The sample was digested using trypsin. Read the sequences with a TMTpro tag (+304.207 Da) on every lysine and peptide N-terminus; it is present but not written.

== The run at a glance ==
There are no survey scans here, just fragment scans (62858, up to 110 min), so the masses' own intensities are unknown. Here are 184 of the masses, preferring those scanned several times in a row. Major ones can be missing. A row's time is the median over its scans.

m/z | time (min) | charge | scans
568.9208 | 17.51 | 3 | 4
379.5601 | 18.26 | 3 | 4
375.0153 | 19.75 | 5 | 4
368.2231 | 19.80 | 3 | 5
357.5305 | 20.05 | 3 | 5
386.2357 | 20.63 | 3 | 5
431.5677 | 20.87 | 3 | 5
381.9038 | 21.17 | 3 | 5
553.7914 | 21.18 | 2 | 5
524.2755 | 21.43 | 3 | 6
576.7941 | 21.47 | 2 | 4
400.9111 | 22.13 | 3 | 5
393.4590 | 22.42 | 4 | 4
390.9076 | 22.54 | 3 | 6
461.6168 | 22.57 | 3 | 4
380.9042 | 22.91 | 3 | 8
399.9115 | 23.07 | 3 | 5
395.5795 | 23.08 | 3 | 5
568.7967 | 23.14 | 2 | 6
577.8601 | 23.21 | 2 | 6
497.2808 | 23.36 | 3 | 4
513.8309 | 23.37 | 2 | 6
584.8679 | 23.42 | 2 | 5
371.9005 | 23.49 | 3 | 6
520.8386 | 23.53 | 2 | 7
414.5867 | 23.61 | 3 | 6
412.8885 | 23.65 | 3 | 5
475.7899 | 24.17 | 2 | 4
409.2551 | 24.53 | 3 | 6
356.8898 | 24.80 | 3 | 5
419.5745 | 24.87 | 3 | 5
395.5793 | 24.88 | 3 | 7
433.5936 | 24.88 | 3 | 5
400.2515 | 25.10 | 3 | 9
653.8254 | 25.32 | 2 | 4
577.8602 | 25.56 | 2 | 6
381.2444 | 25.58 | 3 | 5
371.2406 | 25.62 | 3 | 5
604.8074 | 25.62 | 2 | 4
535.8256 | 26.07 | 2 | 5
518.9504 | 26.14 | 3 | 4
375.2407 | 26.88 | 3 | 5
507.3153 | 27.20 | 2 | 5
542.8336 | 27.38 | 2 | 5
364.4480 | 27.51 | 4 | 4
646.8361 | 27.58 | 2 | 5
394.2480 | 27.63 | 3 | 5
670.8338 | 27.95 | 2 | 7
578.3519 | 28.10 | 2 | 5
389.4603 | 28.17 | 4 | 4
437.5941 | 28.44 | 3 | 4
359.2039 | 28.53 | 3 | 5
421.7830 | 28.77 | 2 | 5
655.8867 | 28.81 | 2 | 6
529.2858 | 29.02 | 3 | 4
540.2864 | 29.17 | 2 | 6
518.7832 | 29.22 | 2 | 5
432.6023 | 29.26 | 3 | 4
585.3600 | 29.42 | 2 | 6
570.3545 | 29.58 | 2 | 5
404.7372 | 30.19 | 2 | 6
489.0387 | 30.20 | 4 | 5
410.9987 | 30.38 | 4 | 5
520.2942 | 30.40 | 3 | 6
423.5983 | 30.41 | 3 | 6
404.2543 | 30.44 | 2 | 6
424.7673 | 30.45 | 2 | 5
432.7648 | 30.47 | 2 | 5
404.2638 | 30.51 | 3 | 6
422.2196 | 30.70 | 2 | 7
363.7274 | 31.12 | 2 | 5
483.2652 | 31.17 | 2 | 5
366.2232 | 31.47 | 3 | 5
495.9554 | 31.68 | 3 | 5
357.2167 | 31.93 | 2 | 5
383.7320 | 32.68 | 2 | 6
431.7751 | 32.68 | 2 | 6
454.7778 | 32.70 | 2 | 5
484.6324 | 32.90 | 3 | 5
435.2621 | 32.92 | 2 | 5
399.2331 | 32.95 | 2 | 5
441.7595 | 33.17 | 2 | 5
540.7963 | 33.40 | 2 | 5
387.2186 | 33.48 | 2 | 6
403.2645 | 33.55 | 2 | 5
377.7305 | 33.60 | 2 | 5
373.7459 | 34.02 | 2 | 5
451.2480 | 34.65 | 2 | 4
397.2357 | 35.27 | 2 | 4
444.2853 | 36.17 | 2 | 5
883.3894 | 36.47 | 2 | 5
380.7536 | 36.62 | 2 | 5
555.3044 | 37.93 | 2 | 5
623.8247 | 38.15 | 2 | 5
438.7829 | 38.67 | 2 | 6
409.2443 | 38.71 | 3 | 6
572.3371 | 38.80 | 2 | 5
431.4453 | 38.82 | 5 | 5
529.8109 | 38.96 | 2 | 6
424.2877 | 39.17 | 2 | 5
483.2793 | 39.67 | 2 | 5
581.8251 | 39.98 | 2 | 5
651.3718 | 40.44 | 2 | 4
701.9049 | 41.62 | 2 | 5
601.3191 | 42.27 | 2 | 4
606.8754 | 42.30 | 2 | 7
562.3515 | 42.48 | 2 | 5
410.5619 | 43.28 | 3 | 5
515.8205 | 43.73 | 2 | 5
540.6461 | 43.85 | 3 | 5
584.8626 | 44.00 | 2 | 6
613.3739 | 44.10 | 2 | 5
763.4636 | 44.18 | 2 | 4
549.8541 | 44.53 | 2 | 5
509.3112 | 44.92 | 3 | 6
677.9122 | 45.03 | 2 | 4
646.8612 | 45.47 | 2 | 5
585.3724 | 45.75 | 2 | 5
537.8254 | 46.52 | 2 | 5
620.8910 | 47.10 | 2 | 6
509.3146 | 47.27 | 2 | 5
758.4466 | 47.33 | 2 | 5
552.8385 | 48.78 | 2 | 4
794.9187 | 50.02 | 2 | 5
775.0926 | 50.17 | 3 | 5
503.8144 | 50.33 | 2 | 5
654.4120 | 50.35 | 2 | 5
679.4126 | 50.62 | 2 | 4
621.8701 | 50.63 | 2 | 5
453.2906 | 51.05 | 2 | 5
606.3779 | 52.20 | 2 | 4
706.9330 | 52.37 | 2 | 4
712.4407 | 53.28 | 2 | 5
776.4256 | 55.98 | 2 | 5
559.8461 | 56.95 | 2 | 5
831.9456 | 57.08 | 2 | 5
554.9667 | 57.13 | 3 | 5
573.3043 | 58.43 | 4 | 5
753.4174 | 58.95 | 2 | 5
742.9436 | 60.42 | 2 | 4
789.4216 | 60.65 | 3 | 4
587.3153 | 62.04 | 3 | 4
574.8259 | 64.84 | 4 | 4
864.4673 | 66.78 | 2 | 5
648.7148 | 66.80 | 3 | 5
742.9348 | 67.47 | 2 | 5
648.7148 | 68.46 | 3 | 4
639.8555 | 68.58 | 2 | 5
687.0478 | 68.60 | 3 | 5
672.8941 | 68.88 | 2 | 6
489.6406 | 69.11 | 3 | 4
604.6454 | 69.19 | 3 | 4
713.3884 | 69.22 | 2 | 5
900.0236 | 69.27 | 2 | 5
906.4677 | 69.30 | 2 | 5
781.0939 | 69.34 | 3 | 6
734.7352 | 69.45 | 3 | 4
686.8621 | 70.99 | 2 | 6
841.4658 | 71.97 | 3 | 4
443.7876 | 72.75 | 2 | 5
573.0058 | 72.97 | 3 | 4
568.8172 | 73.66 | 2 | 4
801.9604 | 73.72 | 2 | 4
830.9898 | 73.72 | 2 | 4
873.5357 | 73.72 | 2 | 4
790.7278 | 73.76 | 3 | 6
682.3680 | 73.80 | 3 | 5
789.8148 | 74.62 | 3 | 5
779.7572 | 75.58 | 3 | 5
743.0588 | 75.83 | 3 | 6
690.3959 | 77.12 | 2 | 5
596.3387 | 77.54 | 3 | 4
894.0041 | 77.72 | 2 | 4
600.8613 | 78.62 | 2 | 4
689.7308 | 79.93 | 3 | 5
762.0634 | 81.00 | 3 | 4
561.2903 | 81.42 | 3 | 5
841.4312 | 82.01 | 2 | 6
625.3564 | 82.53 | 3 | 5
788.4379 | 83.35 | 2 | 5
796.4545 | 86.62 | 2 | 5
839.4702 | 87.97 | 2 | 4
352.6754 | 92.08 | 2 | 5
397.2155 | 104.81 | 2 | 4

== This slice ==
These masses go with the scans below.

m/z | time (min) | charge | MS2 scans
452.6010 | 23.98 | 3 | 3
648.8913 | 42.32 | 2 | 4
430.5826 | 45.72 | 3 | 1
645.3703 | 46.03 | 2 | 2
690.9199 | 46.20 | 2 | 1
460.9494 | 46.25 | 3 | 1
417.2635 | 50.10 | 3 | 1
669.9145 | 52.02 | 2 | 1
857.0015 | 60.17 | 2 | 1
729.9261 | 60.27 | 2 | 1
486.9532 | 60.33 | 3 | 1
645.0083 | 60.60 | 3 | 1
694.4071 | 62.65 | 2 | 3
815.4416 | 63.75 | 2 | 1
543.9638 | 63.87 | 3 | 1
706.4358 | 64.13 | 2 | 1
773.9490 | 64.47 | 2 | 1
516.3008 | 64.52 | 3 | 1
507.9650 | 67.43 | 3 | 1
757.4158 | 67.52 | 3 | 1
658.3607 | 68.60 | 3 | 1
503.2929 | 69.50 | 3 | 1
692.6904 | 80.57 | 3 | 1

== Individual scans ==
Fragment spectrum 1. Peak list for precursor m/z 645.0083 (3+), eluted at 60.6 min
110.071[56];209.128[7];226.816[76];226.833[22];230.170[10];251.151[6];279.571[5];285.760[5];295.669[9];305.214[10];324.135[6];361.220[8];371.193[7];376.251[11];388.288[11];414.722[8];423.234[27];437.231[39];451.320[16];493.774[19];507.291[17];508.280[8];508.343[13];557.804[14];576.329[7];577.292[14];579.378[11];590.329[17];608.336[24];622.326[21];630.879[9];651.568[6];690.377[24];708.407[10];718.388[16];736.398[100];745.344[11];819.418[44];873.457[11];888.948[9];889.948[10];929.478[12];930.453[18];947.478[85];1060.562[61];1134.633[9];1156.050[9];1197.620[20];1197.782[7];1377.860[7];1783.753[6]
Peak assignments: [(110.071, "imm. H"), (251.151, "internal HL"), (305.214, "cleaved tag"), (361.220, "y3"), (371.193, "internal LQE"), (376.251, "b1"), (437.231, "b5++"), (493.774, "b6++"), (507.291, "b2"), (557.804, "b7++"), (577.292, "y5"), (590.329, "b3-H2O"), (608.336, "b3"), (622.326, "b8++"), (690.377, "y6"), (708.407, "a4"), (718.388, "b4-H2O"), (736.398, "b4"), (819.418, "y7"), (873.457, "b5"), (930.453, "y8-NH3"), (947.478, "y8"), (1060.562, "y9"), (1197.620, "y10")]
Matches:
1) AMTQHLQEISESVR 0.99

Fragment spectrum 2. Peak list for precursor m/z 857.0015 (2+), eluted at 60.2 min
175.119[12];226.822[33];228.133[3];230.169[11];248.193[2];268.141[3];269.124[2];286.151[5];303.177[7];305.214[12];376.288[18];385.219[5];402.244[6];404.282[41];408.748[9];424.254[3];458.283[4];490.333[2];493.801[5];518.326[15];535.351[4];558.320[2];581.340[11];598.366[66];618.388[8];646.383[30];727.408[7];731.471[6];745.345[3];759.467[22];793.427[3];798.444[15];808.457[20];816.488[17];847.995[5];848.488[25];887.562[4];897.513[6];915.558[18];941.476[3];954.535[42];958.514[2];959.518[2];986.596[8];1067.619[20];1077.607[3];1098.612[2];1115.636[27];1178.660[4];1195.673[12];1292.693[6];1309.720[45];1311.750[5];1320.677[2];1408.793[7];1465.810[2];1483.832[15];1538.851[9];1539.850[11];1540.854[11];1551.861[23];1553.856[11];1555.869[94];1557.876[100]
Peak assignments: [(175.119, "y1"), (228.133, "internal VQ"), (286.151, "y2-NH3"), (303.177, "y2"), (305.214, "cleaved tag"), (376.288, "a1"), (385.219, "y3-NH3"), (402.244, "y3"), (404.282, "b1"), (424.254, "internal PVVQ"), (490.333, "a2"), (518.326, "b2"), (581.340, "y5-NH3"), (598.366, "y5"), (618.388, "a3"), (646.383, "b3"), (727.408, "y6"), (731.471, "a4"), (759.467, "b4"), (798.444, "y7"), (816.488, "b5"), (847.995, "precursor-H2O++"), (848.488, "precursor-NH3++"), (887.562, "a6"), (897.513, "y8"), (915.558, "b6"), (954.535, "y9"), (986.596, "b7"), (1067.619, "y10"), (1098.612, "b8-NH3"), (1115.636, "b8"), (1178.660, "y11-NH3"), (1195.673, "y11"), (1292.693, "y12-NH3"), (1309.720, "y12"), (1311.750, "b10")]
Matches:
1) VNQLGVAEPVVQR 0.99

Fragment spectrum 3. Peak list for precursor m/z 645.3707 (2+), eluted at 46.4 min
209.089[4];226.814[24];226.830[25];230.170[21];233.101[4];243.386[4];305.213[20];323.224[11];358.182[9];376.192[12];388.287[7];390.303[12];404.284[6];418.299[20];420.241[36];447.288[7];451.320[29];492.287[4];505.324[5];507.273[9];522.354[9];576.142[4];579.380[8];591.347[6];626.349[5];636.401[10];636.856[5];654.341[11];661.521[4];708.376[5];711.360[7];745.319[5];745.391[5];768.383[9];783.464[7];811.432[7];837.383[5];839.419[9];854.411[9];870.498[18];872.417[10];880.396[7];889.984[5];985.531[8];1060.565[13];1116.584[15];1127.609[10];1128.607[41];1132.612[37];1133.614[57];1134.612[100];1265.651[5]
Peak assignments: [(305.213, "cleaved tag"), (420.241, "b1"), (451.320, "y1"), (505.324, "y2-NH3"), (507.273, "b2"), (522.354, "y2"), (579.380, "y3"), (626.349, "a3"), (636.401, "y4"), (636.856, "precursor-NH3++"), (654.341, "b3"), (711.360, "b4"), (768.383, "b5"), (783.464, "y5"), (839.419, "b6"), (870.498, "y6")]
Matches:
1) N[Deamidated]SFGGAK 0.99

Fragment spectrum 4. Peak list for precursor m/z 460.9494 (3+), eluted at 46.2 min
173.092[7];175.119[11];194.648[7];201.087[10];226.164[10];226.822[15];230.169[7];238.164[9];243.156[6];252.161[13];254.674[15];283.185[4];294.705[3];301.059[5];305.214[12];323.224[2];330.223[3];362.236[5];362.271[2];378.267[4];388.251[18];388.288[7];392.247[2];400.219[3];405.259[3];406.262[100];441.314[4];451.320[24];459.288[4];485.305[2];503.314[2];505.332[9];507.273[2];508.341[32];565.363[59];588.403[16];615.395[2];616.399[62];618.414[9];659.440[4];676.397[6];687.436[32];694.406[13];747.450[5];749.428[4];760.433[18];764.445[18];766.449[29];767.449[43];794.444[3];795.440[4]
Peak assignments: [(173.092, "internal AE-CO"), (201.087, "internal AE"), (226.164, "y1++"), (254.674, "y2++"), (283.185, "y3++"), (305.214, "cleaved tag"), (378.267, "a1"), (406.262, "b1"), (451.320, "y1"), (485.305, "b2-H2O"), (503.314, "b2"), (508.341, "y2"), (565.363, "y3"), (588.403, "a3"), (616.399, "b3"), (659.440, "a4"), (676.397, "y4-H2O"), (687.436, "b4"), (694.406, "y4")]
Matches:
1) TPIAEGGK 0.99

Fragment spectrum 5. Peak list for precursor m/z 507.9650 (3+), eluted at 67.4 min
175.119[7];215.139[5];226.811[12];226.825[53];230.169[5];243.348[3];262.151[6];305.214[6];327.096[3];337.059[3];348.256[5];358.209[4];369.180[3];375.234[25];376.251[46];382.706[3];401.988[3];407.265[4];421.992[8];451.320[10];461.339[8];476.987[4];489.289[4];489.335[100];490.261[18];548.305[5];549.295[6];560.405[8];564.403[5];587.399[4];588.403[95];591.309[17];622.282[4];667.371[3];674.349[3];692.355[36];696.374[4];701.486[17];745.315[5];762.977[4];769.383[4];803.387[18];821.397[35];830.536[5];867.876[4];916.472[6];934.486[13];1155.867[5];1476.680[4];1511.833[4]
Peak assignments: [(175.119, "y1"), (262.151, "y2"), (305.214, "cleaved tag"), (348.256, "a1"), (358.209, "y3-NH3"), (375.234, "y3"), (376.251, "b1"), (461.339, "a2"), (489.335, "b2"), (490.261, "y4"), (560.405, "a3"), (588.403, "b3"), (591.309, "y5"), (674.349, "y6-H2O"), (692.355, "y6"), (701.486, "b4"), (803.387, "y7-H2O"), (821.397, "y7"), (830.536, "b5"), (916.472, "y8-H2O"), (934.486, "y8")]
Matches:
1) AIVIETTDLSR 0.99

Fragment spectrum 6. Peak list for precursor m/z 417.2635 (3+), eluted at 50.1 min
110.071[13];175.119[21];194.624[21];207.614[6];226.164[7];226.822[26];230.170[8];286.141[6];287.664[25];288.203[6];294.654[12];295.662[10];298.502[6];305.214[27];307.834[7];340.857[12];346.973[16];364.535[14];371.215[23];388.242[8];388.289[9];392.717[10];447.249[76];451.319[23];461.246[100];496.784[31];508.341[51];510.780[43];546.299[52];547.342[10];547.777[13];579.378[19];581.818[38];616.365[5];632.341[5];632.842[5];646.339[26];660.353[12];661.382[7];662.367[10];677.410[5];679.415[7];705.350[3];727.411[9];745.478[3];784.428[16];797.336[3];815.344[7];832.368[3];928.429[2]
Peak assignments: none made
Matches: none found

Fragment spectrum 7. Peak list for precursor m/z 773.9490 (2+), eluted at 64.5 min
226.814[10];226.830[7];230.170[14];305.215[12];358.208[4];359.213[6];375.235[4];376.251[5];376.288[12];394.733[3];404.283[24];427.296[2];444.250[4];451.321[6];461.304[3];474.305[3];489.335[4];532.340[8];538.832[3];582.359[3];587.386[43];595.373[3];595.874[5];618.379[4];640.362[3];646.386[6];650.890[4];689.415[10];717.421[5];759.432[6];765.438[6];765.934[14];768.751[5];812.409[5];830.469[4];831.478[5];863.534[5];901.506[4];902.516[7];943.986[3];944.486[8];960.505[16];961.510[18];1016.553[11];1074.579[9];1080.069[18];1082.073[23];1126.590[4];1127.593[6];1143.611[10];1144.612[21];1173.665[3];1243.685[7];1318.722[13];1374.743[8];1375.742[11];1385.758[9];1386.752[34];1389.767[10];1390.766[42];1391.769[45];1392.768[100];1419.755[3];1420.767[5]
Peak assignments: [(305.215, "cleaved tag"), (358.208, "y3-NH3"), (375.235, "y3"), (376.288, "a1"), (404.283, "b1"), (474.305, "y4"), (532.340, "b2"), (587.386, "y5"), (646.386, "b3"), (717.421, "b4"), (759.432, "y7"), (765.438, "precursor-NH3++"), (830.469, "y8"), (901.506, "y9"), (960.505, "b7"), (961.510, "b7 iso1"), (1126.590, "y11-NH3"), (1143.611, "y11")]
Matches:
1) VQNAAGDIVSLR 0.99

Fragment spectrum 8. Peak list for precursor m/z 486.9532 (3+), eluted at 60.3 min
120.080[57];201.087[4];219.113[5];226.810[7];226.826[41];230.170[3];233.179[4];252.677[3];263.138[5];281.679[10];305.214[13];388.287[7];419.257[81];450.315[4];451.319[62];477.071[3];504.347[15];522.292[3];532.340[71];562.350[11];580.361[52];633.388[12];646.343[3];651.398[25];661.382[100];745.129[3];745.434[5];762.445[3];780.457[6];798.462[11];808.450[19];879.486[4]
Peak assignments: [(120.080, "imm. F"), (201.087, "internal AE"), (219.113, "internal FA"), (281.679, "y2-H2O++"), (305.214, "cleaved tag"), (419.257, "b1"), (451.319, "y1"), (504.347, "a2"), (532.340, "b2"), (562.350, "y2-H2O"), (580.361, "y2"), (633.388, "a3"), (651.398, "y3"), (661.382, "b3"), (780.457, "y4-H2O"), (798.462, "y4"), (808.450, "b4"), (879.486, "b5")]
Matches:
1) NIEFAEK 0.99

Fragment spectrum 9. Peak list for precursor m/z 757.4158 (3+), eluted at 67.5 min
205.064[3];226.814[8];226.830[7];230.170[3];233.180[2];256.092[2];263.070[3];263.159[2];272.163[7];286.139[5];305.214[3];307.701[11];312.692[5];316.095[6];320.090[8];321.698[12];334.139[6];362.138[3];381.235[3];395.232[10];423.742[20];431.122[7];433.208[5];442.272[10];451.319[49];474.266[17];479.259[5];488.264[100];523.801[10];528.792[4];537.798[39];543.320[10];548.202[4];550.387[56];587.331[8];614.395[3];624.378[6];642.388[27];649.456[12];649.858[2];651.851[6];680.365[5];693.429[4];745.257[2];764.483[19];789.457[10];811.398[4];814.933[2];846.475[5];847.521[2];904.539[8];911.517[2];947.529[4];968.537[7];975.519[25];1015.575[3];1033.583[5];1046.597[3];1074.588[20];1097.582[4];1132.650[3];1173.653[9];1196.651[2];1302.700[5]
Peak assignments: [(205.064, "internal GM[Oxidation]"), (263.070, "internal M[Oxidation]D"), (263.159, "b2-H2O++"), (272.163, "b2++"), (286.139, "internal GEV"), (305.214, "cleaved tag"), (312.692, "b3-H2O++"), (320.090, "internal GM[Oxidation]D"), (321.698, "b3++"), (334.139, "internal FGE"), (362.138, "internal M[Oxidation]DV"), (395.232, "b4++"), (423.742, "b5++"), (433.208, "internal VFGE"), (442.272, "b1"), (451.319, "y1"), (479.259, "b6-H2O++"), (488.264, "b6++"), (528.792, "b7-H2O++"), (537.798, "b7++"), (543.320, "b2"), (550.387, "y2"), (587.331, "b8++"), (614.395, "a3"), (624.378, "b3-H2O"), (642.388, "b3"), (649.456, "y3"), (651.851, "b9++"), (680.365, "b10++"), (764.483, "y4"), (789.457, "b4"), (811.398, "b12++"), (814.933, "y12++"), (846.475, "b5"), (847.521, "y5-CH4SO"), (904.539, "y6-CH4SO"), (911.517, "y5"), (947.529, "a6"), (968.537, "y6"), (975.519, "b6"), (1033.583, "y7-CH4SO"), (1046.597, "a7"), (1074.588, "b7"), (1097.582, "y7"), (1132.650, "y8-CH4SO"), (1173.653, "b8"), (1196.651, "y8"), (1302.700, "b9")]
Matches:
1) HTVFGEVVEGM[Oxidation]DVVK 0.99

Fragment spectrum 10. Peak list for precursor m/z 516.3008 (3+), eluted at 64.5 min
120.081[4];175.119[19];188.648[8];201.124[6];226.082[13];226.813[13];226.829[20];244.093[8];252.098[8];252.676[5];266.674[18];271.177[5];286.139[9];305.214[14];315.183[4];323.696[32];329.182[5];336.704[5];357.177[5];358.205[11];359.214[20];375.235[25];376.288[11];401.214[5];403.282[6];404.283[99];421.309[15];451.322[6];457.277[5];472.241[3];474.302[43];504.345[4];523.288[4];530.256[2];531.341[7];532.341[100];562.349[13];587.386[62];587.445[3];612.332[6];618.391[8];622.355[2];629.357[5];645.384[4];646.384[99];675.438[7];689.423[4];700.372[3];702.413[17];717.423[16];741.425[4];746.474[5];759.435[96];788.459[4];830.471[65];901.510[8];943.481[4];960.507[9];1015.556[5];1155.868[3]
The same neutral mass as scan 7, at another charge and at about the same time. Shared peaks include that scan's b4, b7, y3, y4, y5, y7, y8 and y9.
Peak assignments: [(175.119, "y1"), (201.124, "internal SL"), (244.093, "internal AGD"), (271.177, "y2-NH3"), (286.139, "internal GDI"), (305.214, "cleaved tag"), (357.177, "internal AGDI"), (358.205, "y3-NH3"), (375.235, "y3"), (376.288, "a1"), (404.283, "b1"), (457.277, "y4-NH3"), (474.302, "y4"), (504.345, "a2"), (532.341, "b2"), (587.386, "y5"), (618.391, "a3"), (629.357, "b3-NH3"), (646.384, "b3"), (689.423, "a4"), (702.413, "y6"), (717.423, "b4"), (741.425, "y7-H2O"), (759.435, "y7"), (788.459, "b5"), (830.471, "y8"), (901.510, "y9"), (943.481, "b7-NH3"), (960.507, "b7"), (1015.556, "y10")]
Matches:
1) VQNAAGDIVSLR 0.99

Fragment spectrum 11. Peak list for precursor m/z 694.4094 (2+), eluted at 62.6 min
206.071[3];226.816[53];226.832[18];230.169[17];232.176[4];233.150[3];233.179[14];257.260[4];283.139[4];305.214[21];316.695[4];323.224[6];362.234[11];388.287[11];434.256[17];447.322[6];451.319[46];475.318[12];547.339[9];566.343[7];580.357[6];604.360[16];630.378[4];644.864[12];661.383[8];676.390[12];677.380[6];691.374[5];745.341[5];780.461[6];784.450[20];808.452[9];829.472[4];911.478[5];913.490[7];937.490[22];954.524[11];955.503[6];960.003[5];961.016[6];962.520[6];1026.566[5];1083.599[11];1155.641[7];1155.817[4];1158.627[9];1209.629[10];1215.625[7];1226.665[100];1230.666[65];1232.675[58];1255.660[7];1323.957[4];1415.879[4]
Peak assignments: [(305.214, "cleaved tag"), (362.234, "b1"), (447.322, "a2"), (451.319, "y1"), (475.318, "b2"), (580.357, "y2"), (604.360, "b3"), (661.383, "b4"), (784.450, "y4"), (808.452, "b5"), (913.490, "y5"), (937.490, "b6"), (1026.566, "y6")]
Matches:
1) GLEGFEK 0.99

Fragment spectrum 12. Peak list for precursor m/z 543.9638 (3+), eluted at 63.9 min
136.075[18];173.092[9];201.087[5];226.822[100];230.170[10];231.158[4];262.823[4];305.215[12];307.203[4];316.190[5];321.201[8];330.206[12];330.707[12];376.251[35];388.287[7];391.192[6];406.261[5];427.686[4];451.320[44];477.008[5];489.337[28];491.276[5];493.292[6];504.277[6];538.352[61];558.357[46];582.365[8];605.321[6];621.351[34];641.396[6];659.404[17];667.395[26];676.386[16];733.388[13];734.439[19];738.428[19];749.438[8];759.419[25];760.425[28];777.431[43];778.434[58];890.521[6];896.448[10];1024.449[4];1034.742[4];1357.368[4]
Peak assignments: [(136.075, "imm. Y"), (305.215, "cleaved tag"), (391.192, "y3"), (406.261, "b1"), (493.292, "b2"), (504.277, "y4"), (605.321, "y5"), (621.351, "b3"), (733.388, "y6"), (734.439, "b4"), (896.448, "y7")]
Matches:
1) TSQLYQTLTDR 0.90

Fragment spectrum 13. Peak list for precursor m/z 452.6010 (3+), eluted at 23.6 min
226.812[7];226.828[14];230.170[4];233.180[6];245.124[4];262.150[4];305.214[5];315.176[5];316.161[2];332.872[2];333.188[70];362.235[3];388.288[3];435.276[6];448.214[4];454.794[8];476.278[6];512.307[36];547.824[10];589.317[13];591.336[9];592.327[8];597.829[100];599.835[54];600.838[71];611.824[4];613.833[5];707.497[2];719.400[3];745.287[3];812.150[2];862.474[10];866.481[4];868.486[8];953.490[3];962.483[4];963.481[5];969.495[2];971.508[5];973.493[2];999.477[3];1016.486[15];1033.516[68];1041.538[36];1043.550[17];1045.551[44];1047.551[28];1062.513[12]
Peak assignments: [(245.124, "y2-NH3"), (262.150, "y2"), (305.214, "cleaved tag"), (315.176, "y3-H2O"), (316.161, "y3-NH3"), (333.188, "y3"), (362.235, "b1"), (448.214, "y4"), (454.794, "b3++"), (476.278, "b2"), (512.307, "b4++"), (547.824, "b5++"), (591.336, "b6++")]
Matches:
1) GNKDASR 0.99

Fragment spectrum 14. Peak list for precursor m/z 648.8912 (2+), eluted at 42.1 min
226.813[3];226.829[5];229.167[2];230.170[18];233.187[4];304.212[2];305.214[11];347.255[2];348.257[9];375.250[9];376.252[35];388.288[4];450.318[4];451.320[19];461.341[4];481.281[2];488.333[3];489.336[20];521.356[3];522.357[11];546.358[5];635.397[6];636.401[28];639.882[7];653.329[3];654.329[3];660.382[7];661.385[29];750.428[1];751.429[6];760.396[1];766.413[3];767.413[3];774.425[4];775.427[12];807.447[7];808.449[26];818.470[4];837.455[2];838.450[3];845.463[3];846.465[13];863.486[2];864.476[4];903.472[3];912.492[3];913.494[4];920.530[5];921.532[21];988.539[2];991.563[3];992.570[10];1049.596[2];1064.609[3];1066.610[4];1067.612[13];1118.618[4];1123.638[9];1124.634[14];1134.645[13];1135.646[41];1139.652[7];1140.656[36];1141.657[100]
Peak assignments: [(305.214, "cleaved tag"), (348.257, "a1"), (376.252, "b1"), (451.320, "y1"), (461.341, "a2"), (489.336, "b2"), (522.357, "y2"), (546.358, "b3"), (636.401, "y3"), (639.882, "precursor-H2O++"), (661.385, "b4"), (751.429, "y4"), (775.427, "b5"), (808.449, "y5"), (818.470, "a6"), (846.465, "b6"), (921.532, "y6")]
Matches:
1) AIGDNAK 0.99

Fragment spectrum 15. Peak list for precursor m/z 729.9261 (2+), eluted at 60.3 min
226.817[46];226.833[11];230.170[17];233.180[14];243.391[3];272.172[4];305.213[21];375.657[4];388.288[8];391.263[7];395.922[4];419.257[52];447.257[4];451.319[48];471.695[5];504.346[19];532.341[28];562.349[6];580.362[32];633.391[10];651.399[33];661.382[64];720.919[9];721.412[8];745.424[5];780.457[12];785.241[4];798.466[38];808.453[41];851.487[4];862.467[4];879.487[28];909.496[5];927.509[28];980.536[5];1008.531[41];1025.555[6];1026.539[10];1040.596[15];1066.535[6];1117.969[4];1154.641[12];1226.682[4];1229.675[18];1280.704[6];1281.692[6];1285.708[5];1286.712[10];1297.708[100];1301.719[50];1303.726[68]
The same neutral mass as scan 8, at another charge and at about the same time. Recurring here: scan 8's b2, b3, b4, b5, y1, y2, y3 and y4.
Peak assignments: [(305.213, "cleaved tag"), (391.263, "a1"), (419.257, "b1"), (451.319, "y1"), (504.346, "a2"), (532.341, "b2"), (562.349, "y2-H2O"), (580.362, "y2"), (633.391, "a3"), (651.399, "y3"), (661.382, "b3"), (720.919, "precursor-H2O++"), (721.412, "precursor-NH3++"), (780.457, "y4-H2O"), (798.466, "y4"), (808.453, "b4"), (862.467, "b5-NH3"), (879.487, "b5"), (909.496, "y5-H2O"), (927.509, "y5"), (980.536, "a6"), (1008.531, "b6"), (1040.596, "y6")]
Matches:
1) NIEFAEK 0.99

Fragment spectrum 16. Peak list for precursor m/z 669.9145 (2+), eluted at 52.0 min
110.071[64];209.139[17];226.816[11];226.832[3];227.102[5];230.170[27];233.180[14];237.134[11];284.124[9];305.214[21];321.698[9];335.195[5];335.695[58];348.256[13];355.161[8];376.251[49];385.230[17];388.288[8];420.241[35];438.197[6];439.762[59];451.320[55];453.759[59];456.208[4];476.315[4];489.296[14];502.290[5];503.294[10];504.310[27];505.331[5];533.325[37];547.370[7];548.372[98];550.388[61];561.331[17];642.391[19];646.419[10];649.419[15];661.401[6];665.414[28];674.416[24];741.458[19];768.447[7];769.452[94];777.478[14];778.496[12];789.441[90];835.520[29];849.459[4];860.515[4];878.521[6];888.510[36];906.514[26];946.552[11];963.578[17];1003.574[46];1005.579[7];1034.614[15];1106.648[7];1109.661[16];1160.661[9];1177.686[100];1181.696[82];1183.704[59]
Peak assignments: [(305.214, "cleaved tag"), (348.256, "a1"), (376.251, "b1"), (451.320, "y1"), (476.315, "a2"), (504.310, "b2"), (550.388, "y2"), (561.331, "b3"), (646.419, "a4"), (661.401, "precursor-NH3++"), (665.414, "y3"), (674.416, "b4"), (778.496, "y4"), (789.441, "b5"), (835.520, "y5"), (860.515, "a6"), (888.510, "b6"), (946.552, "y6-NH3"), (963.578, "y6")]
Matches:
1) AQGLDVK 0.95
Another precursor seems to contribute: DIHVHVPEGATPK [z=3] - b2 533.325, y2 548.372, y3 649.419, b4 769.452, y5 777.478, b5 906.514, y7 1003.574, b6 1005.579

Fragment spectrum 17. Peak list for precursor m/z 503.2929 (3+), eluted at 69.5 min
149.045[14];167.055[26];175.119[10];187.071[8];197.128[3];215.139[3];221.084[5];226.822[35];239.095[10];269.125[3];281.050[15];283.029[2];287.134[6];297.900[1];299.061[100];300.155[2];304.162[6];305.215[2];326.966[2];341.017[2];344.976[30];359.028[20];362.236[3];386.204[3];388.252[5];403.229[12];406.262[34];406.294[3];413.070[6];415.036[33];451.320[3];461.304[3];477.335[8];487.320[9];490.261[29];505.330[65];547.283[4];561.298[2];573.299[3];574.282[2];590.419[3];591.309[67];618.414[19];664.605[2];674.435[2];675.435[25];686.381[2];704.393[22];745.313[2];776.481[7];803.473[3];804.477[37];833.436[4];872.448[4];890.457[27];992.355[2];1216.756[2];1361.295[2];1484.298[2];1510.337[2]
Peak assignments: [(175.119, "y1"), (187.071, "internal GE"), (197.128, "internal IT-H2O"), (215.139, "internal IT"), (287.134, "y2-NH3"), (300.155, "internal IGE"), (304.162, "y2"), (305.215, "cleaved tag"), (386.204, "y3-NH3"), (403.229, "y3"), (406.262, "b1"), (477.335, "a2"), (487.320, "b2-H2O"), (490.261, "y4"), (505.330, "b2"), (573.299, "y5-H2O"), (574.282, "y5-NH3"), (590.419, "a3"), (591.309, "y5"), (618.414, "b3"), (675.435, "b4"), (686.381, "y6-H2O"), (704.393, "y6"), (776.481, "a5"), (804.477, "b5"), (833.436, "y7"), (872.448, "y8-H2O"), (890.457, "y8")]
Matches:
1) TVIGEITSVER 0.99

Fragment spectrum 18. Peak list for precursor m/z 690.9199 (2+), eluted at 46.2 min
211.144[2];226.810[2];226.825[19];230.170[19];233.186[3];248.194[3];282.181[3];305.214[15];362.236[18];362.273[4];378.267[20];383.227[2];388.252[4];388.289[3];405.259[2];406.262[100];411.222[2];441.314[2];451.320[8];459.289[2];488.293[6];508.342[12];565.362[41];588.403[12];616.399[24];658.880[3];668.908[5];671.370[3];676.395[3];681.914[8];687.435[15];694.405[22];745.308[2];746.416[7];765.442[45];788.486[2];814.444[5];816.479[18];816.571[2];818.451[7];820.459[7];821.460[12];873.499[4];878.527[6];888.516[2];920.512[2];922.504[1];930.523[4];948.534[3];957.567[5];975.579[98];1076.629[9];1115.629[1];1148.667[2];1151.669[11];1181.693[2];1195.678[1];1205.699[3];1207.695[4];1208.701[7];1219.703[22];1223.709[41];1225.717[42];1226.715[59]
Same neutral mass as scan 4, in a different charge state and at about the same time. Shared peaks include that scan's b1, b3, b4, y1, y2, y3 and y4.
Peak assignments: [(211.144, "internal PI"), (282.181, "internal PIA"), (305.214, "cleaved tag"), (378.267, "a1"), (383.227, "y5++"), (406.262, "b1"), (411.222, "internal PIAE"), (451.320, "y1"), (488.293, "y7++"), (508.342, "y2"), (565.362, "y3"), (588.403, "a3"), (616.399, "b3"), (676.395, "y4-H2O"), (681.914, "precursor-H2O++"), (687.435, "b4"), (694.405, "y4"), (765.442, "y5"), (788.486, "a5"), (816.479, "b5"), (873.499, "b6"), (878.527, "y6"), (930.523, "b7"), (957.567, "y7-H2O"), (975.579, "y7")]
Matches:
1) TPIAEGGK 0.99

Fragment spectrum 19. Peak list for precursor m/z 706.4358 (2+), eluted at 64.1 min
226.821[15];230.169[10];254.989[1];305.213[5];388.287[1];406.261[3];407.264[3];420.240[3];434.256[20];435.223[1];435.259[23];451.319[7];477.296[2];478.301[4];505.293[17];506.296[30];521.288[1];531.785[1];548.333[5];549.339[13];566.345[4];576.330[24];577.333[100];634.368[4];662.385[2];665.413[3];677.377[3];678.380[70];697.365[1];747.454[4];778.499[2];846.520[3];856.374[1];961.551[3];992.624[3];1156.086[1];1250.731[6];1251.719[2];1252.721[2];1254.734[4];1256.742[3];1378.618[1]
Peak assignments: [(305.213, "cleaved tag"), (420.240, "b1"), (451.319, "y1"), (521.288, "b2"), (548.333, "y2-H2O"), (566.345, "y2"), (634.368, "b3"), (665.413, "y3"), (747.454, "b4"), (778.499, "y4"), (846.520, "b5"), (961.551, "b6"), (992.624, "y6")]
Matches:
1) N[Deamidated]TLLVDK 0.85

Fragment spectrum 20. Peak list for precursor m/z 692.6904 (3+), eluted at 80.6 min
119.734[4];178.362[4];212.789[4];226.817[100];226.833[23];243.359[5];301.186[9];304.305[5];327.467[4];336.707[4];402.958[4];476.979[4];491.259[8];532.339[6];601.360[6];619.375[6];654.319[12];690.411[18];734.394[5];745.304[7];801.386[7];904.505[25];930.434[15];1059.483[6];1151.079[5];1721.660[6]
Peak assignments: [(491.259, "y4"), (532.339, "b2"), (601.360, "b3-H2O"), (619.375, "b3"), (654.319, "y5"), (690.411, "b4"), (801.386, "y6"), (904.505, "b6"), (930.434, "y7"), (1059.483, "y8")]
Matches:
1) NLSAVDLEEFYSQTR 0.99

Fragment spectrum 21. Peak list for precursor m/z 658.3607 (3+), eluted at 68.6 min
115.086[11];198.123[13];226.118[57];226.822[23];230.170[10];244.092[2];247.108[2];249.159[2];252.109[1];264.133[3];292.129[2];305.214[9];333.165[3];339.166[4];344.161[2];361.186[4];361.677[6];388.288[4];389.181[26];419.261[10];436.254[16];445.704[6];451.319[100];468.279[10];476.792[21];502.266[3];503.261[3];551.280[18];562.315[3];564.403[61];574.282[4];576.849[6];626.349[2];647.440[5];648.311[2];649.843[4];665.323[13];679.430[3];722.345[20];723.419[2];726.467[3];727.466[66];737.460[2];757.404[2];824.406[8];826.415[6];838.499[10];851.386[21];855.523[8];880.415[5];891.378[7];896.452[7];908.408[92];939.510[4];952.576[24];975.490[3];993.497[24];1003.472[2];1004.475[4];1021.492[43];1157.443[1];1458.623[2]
Peak assignments: [(198.123, "internal PQ-CO"), (226.118, "internal PQ"), (244.092, "internal GEG"), (264.133, "internal QY-CO"), (292.129, "internal QY"), (305.214, "cleaved tag"), (389.181, "internal PQY"), (436.254, "b1"), (451.319, "y1"), (468.279, "y5-NH3++"), (476.792, "y5++"), (502.266, "internal LPQY"), (551.280, "b2"), (564.403, "y2"), (665.323, "b3"), (722.345, "b4"), (727.466, "y3"), (838.499, "y4-NH3"), (851.386, "b5"), (855.523, "y4"), (880.415, "a6"), (891.378, "b6-NH3"), (908.408, "b6"), (952.576, "y5"), (993.497, "a7"), (1003.472, "b7-H2O"), (1004.475, "b7-NH3"), (1021.492, "b7")]
Matches:
1) MDNGEGLPQYIK 0.99

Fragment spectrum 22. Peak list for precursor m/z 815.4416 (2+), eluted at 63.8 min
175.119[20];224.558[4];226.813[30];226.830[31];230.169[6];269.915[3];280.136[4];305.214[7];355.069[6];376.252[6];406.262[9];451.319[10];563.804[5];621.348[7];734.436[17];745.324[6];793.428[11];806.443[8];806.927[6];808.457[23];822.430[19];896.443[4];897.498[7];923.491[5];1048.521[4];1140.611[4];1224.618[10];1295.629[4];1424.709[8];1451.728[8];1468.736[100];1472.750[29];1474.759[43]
The same neutral mass as scan 12, at another charge and at about the same time. The peaks in common include that scan's b1, b3, b4 and y7.
Peak assignments: [(175.119, "y1"), (305.214, "cleaved tag"), (406.262, "b1"), (621.348, "b3"), (734.436, "b4"), (806.927, "precursor-NH3++"), (896.443, "y7"), (897.498, "b5"), (1224.618, "y10")]
Matches:
1) TSQLYQTLTDR 0.99

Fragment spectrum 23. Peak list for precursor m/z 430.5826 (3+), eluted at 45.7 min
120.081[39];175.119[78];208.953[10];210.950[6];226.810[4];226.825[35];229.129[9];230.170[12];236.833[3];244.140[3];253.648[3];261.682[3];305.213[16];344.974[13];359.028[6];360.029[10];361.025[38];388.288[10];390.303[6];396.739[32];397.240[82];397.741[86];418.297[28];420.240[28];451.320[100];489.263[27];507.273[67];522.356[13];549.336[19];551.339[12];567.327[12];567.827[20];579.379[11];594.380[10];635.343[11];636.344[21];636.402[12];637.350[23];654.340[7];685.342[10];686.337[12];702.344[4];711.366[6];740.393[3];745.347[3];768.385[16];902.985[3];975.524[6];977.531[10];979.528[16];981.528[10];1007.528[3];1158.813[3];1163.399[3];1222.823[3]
Same neutral mass as scan 3, in a different charge state. Shared peaks include scan 3's b2, b3, b4, b5, y1, y2, y3 and y4.
Peak assignments: [(120.081, "imm. F"), (261.682, "y2++"), (305.213, "cleaved tag"), (420.240, "b1"), (451.320, "y1"), (489.263, "b2-H2O"), (507.273, "b2"), (522.356, "y2"), (579.379, "y3"), (636.402, "y4"), (654.340, "b3"), (711.366, "b4"), (740.393, "a5"), (768.385, "b5")]
Matches:
1) N[Deamidated]SFGGAK 0.99

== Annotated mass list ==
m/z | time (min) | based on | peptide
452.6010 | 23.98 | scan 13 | GNKDASR
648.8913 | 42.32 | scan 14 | AIGDNAK
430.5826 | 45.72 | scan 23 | N[Deamidated]SFGGAK
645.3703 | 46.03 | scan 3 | N[Deamidated]SFGGAK
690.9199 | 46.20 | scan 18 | TPIAEGGK
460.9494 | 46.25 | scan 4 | TPIAEGGK
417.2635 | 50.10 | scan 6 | unassigned
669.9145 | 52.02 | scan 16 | AQGLDVK
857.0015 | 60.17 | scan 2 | VNQLGVAEPVVQR
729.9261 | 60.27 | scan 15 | NIEFAEK
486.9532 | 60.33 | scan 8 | NIEFAEK
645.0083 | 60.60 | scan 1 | AMTQHLQEISESVR
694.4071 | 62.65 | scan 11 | GLEGFEK
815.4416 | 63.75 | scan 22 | TSQLYQTLTDR
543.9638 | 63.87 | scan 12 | TSQLYQTLTDR
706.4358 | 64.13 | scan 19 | N[Deamidated]TLLVDK
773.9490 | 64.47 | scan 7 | VQNAAGDIVSLR
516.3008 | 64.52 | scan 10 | VQNAAGDIVSLR
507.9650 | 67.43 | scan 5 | AIVIETTDLSR
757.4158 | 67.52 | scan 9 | HTVFGEVVEGM[Oxidation]DVVK
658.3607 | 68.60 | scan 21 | MDNGEGLPQYIK
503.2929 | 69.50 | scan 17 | TVIGEITSVER
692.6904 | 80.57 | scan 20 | NLSAVDLEEFYSQTR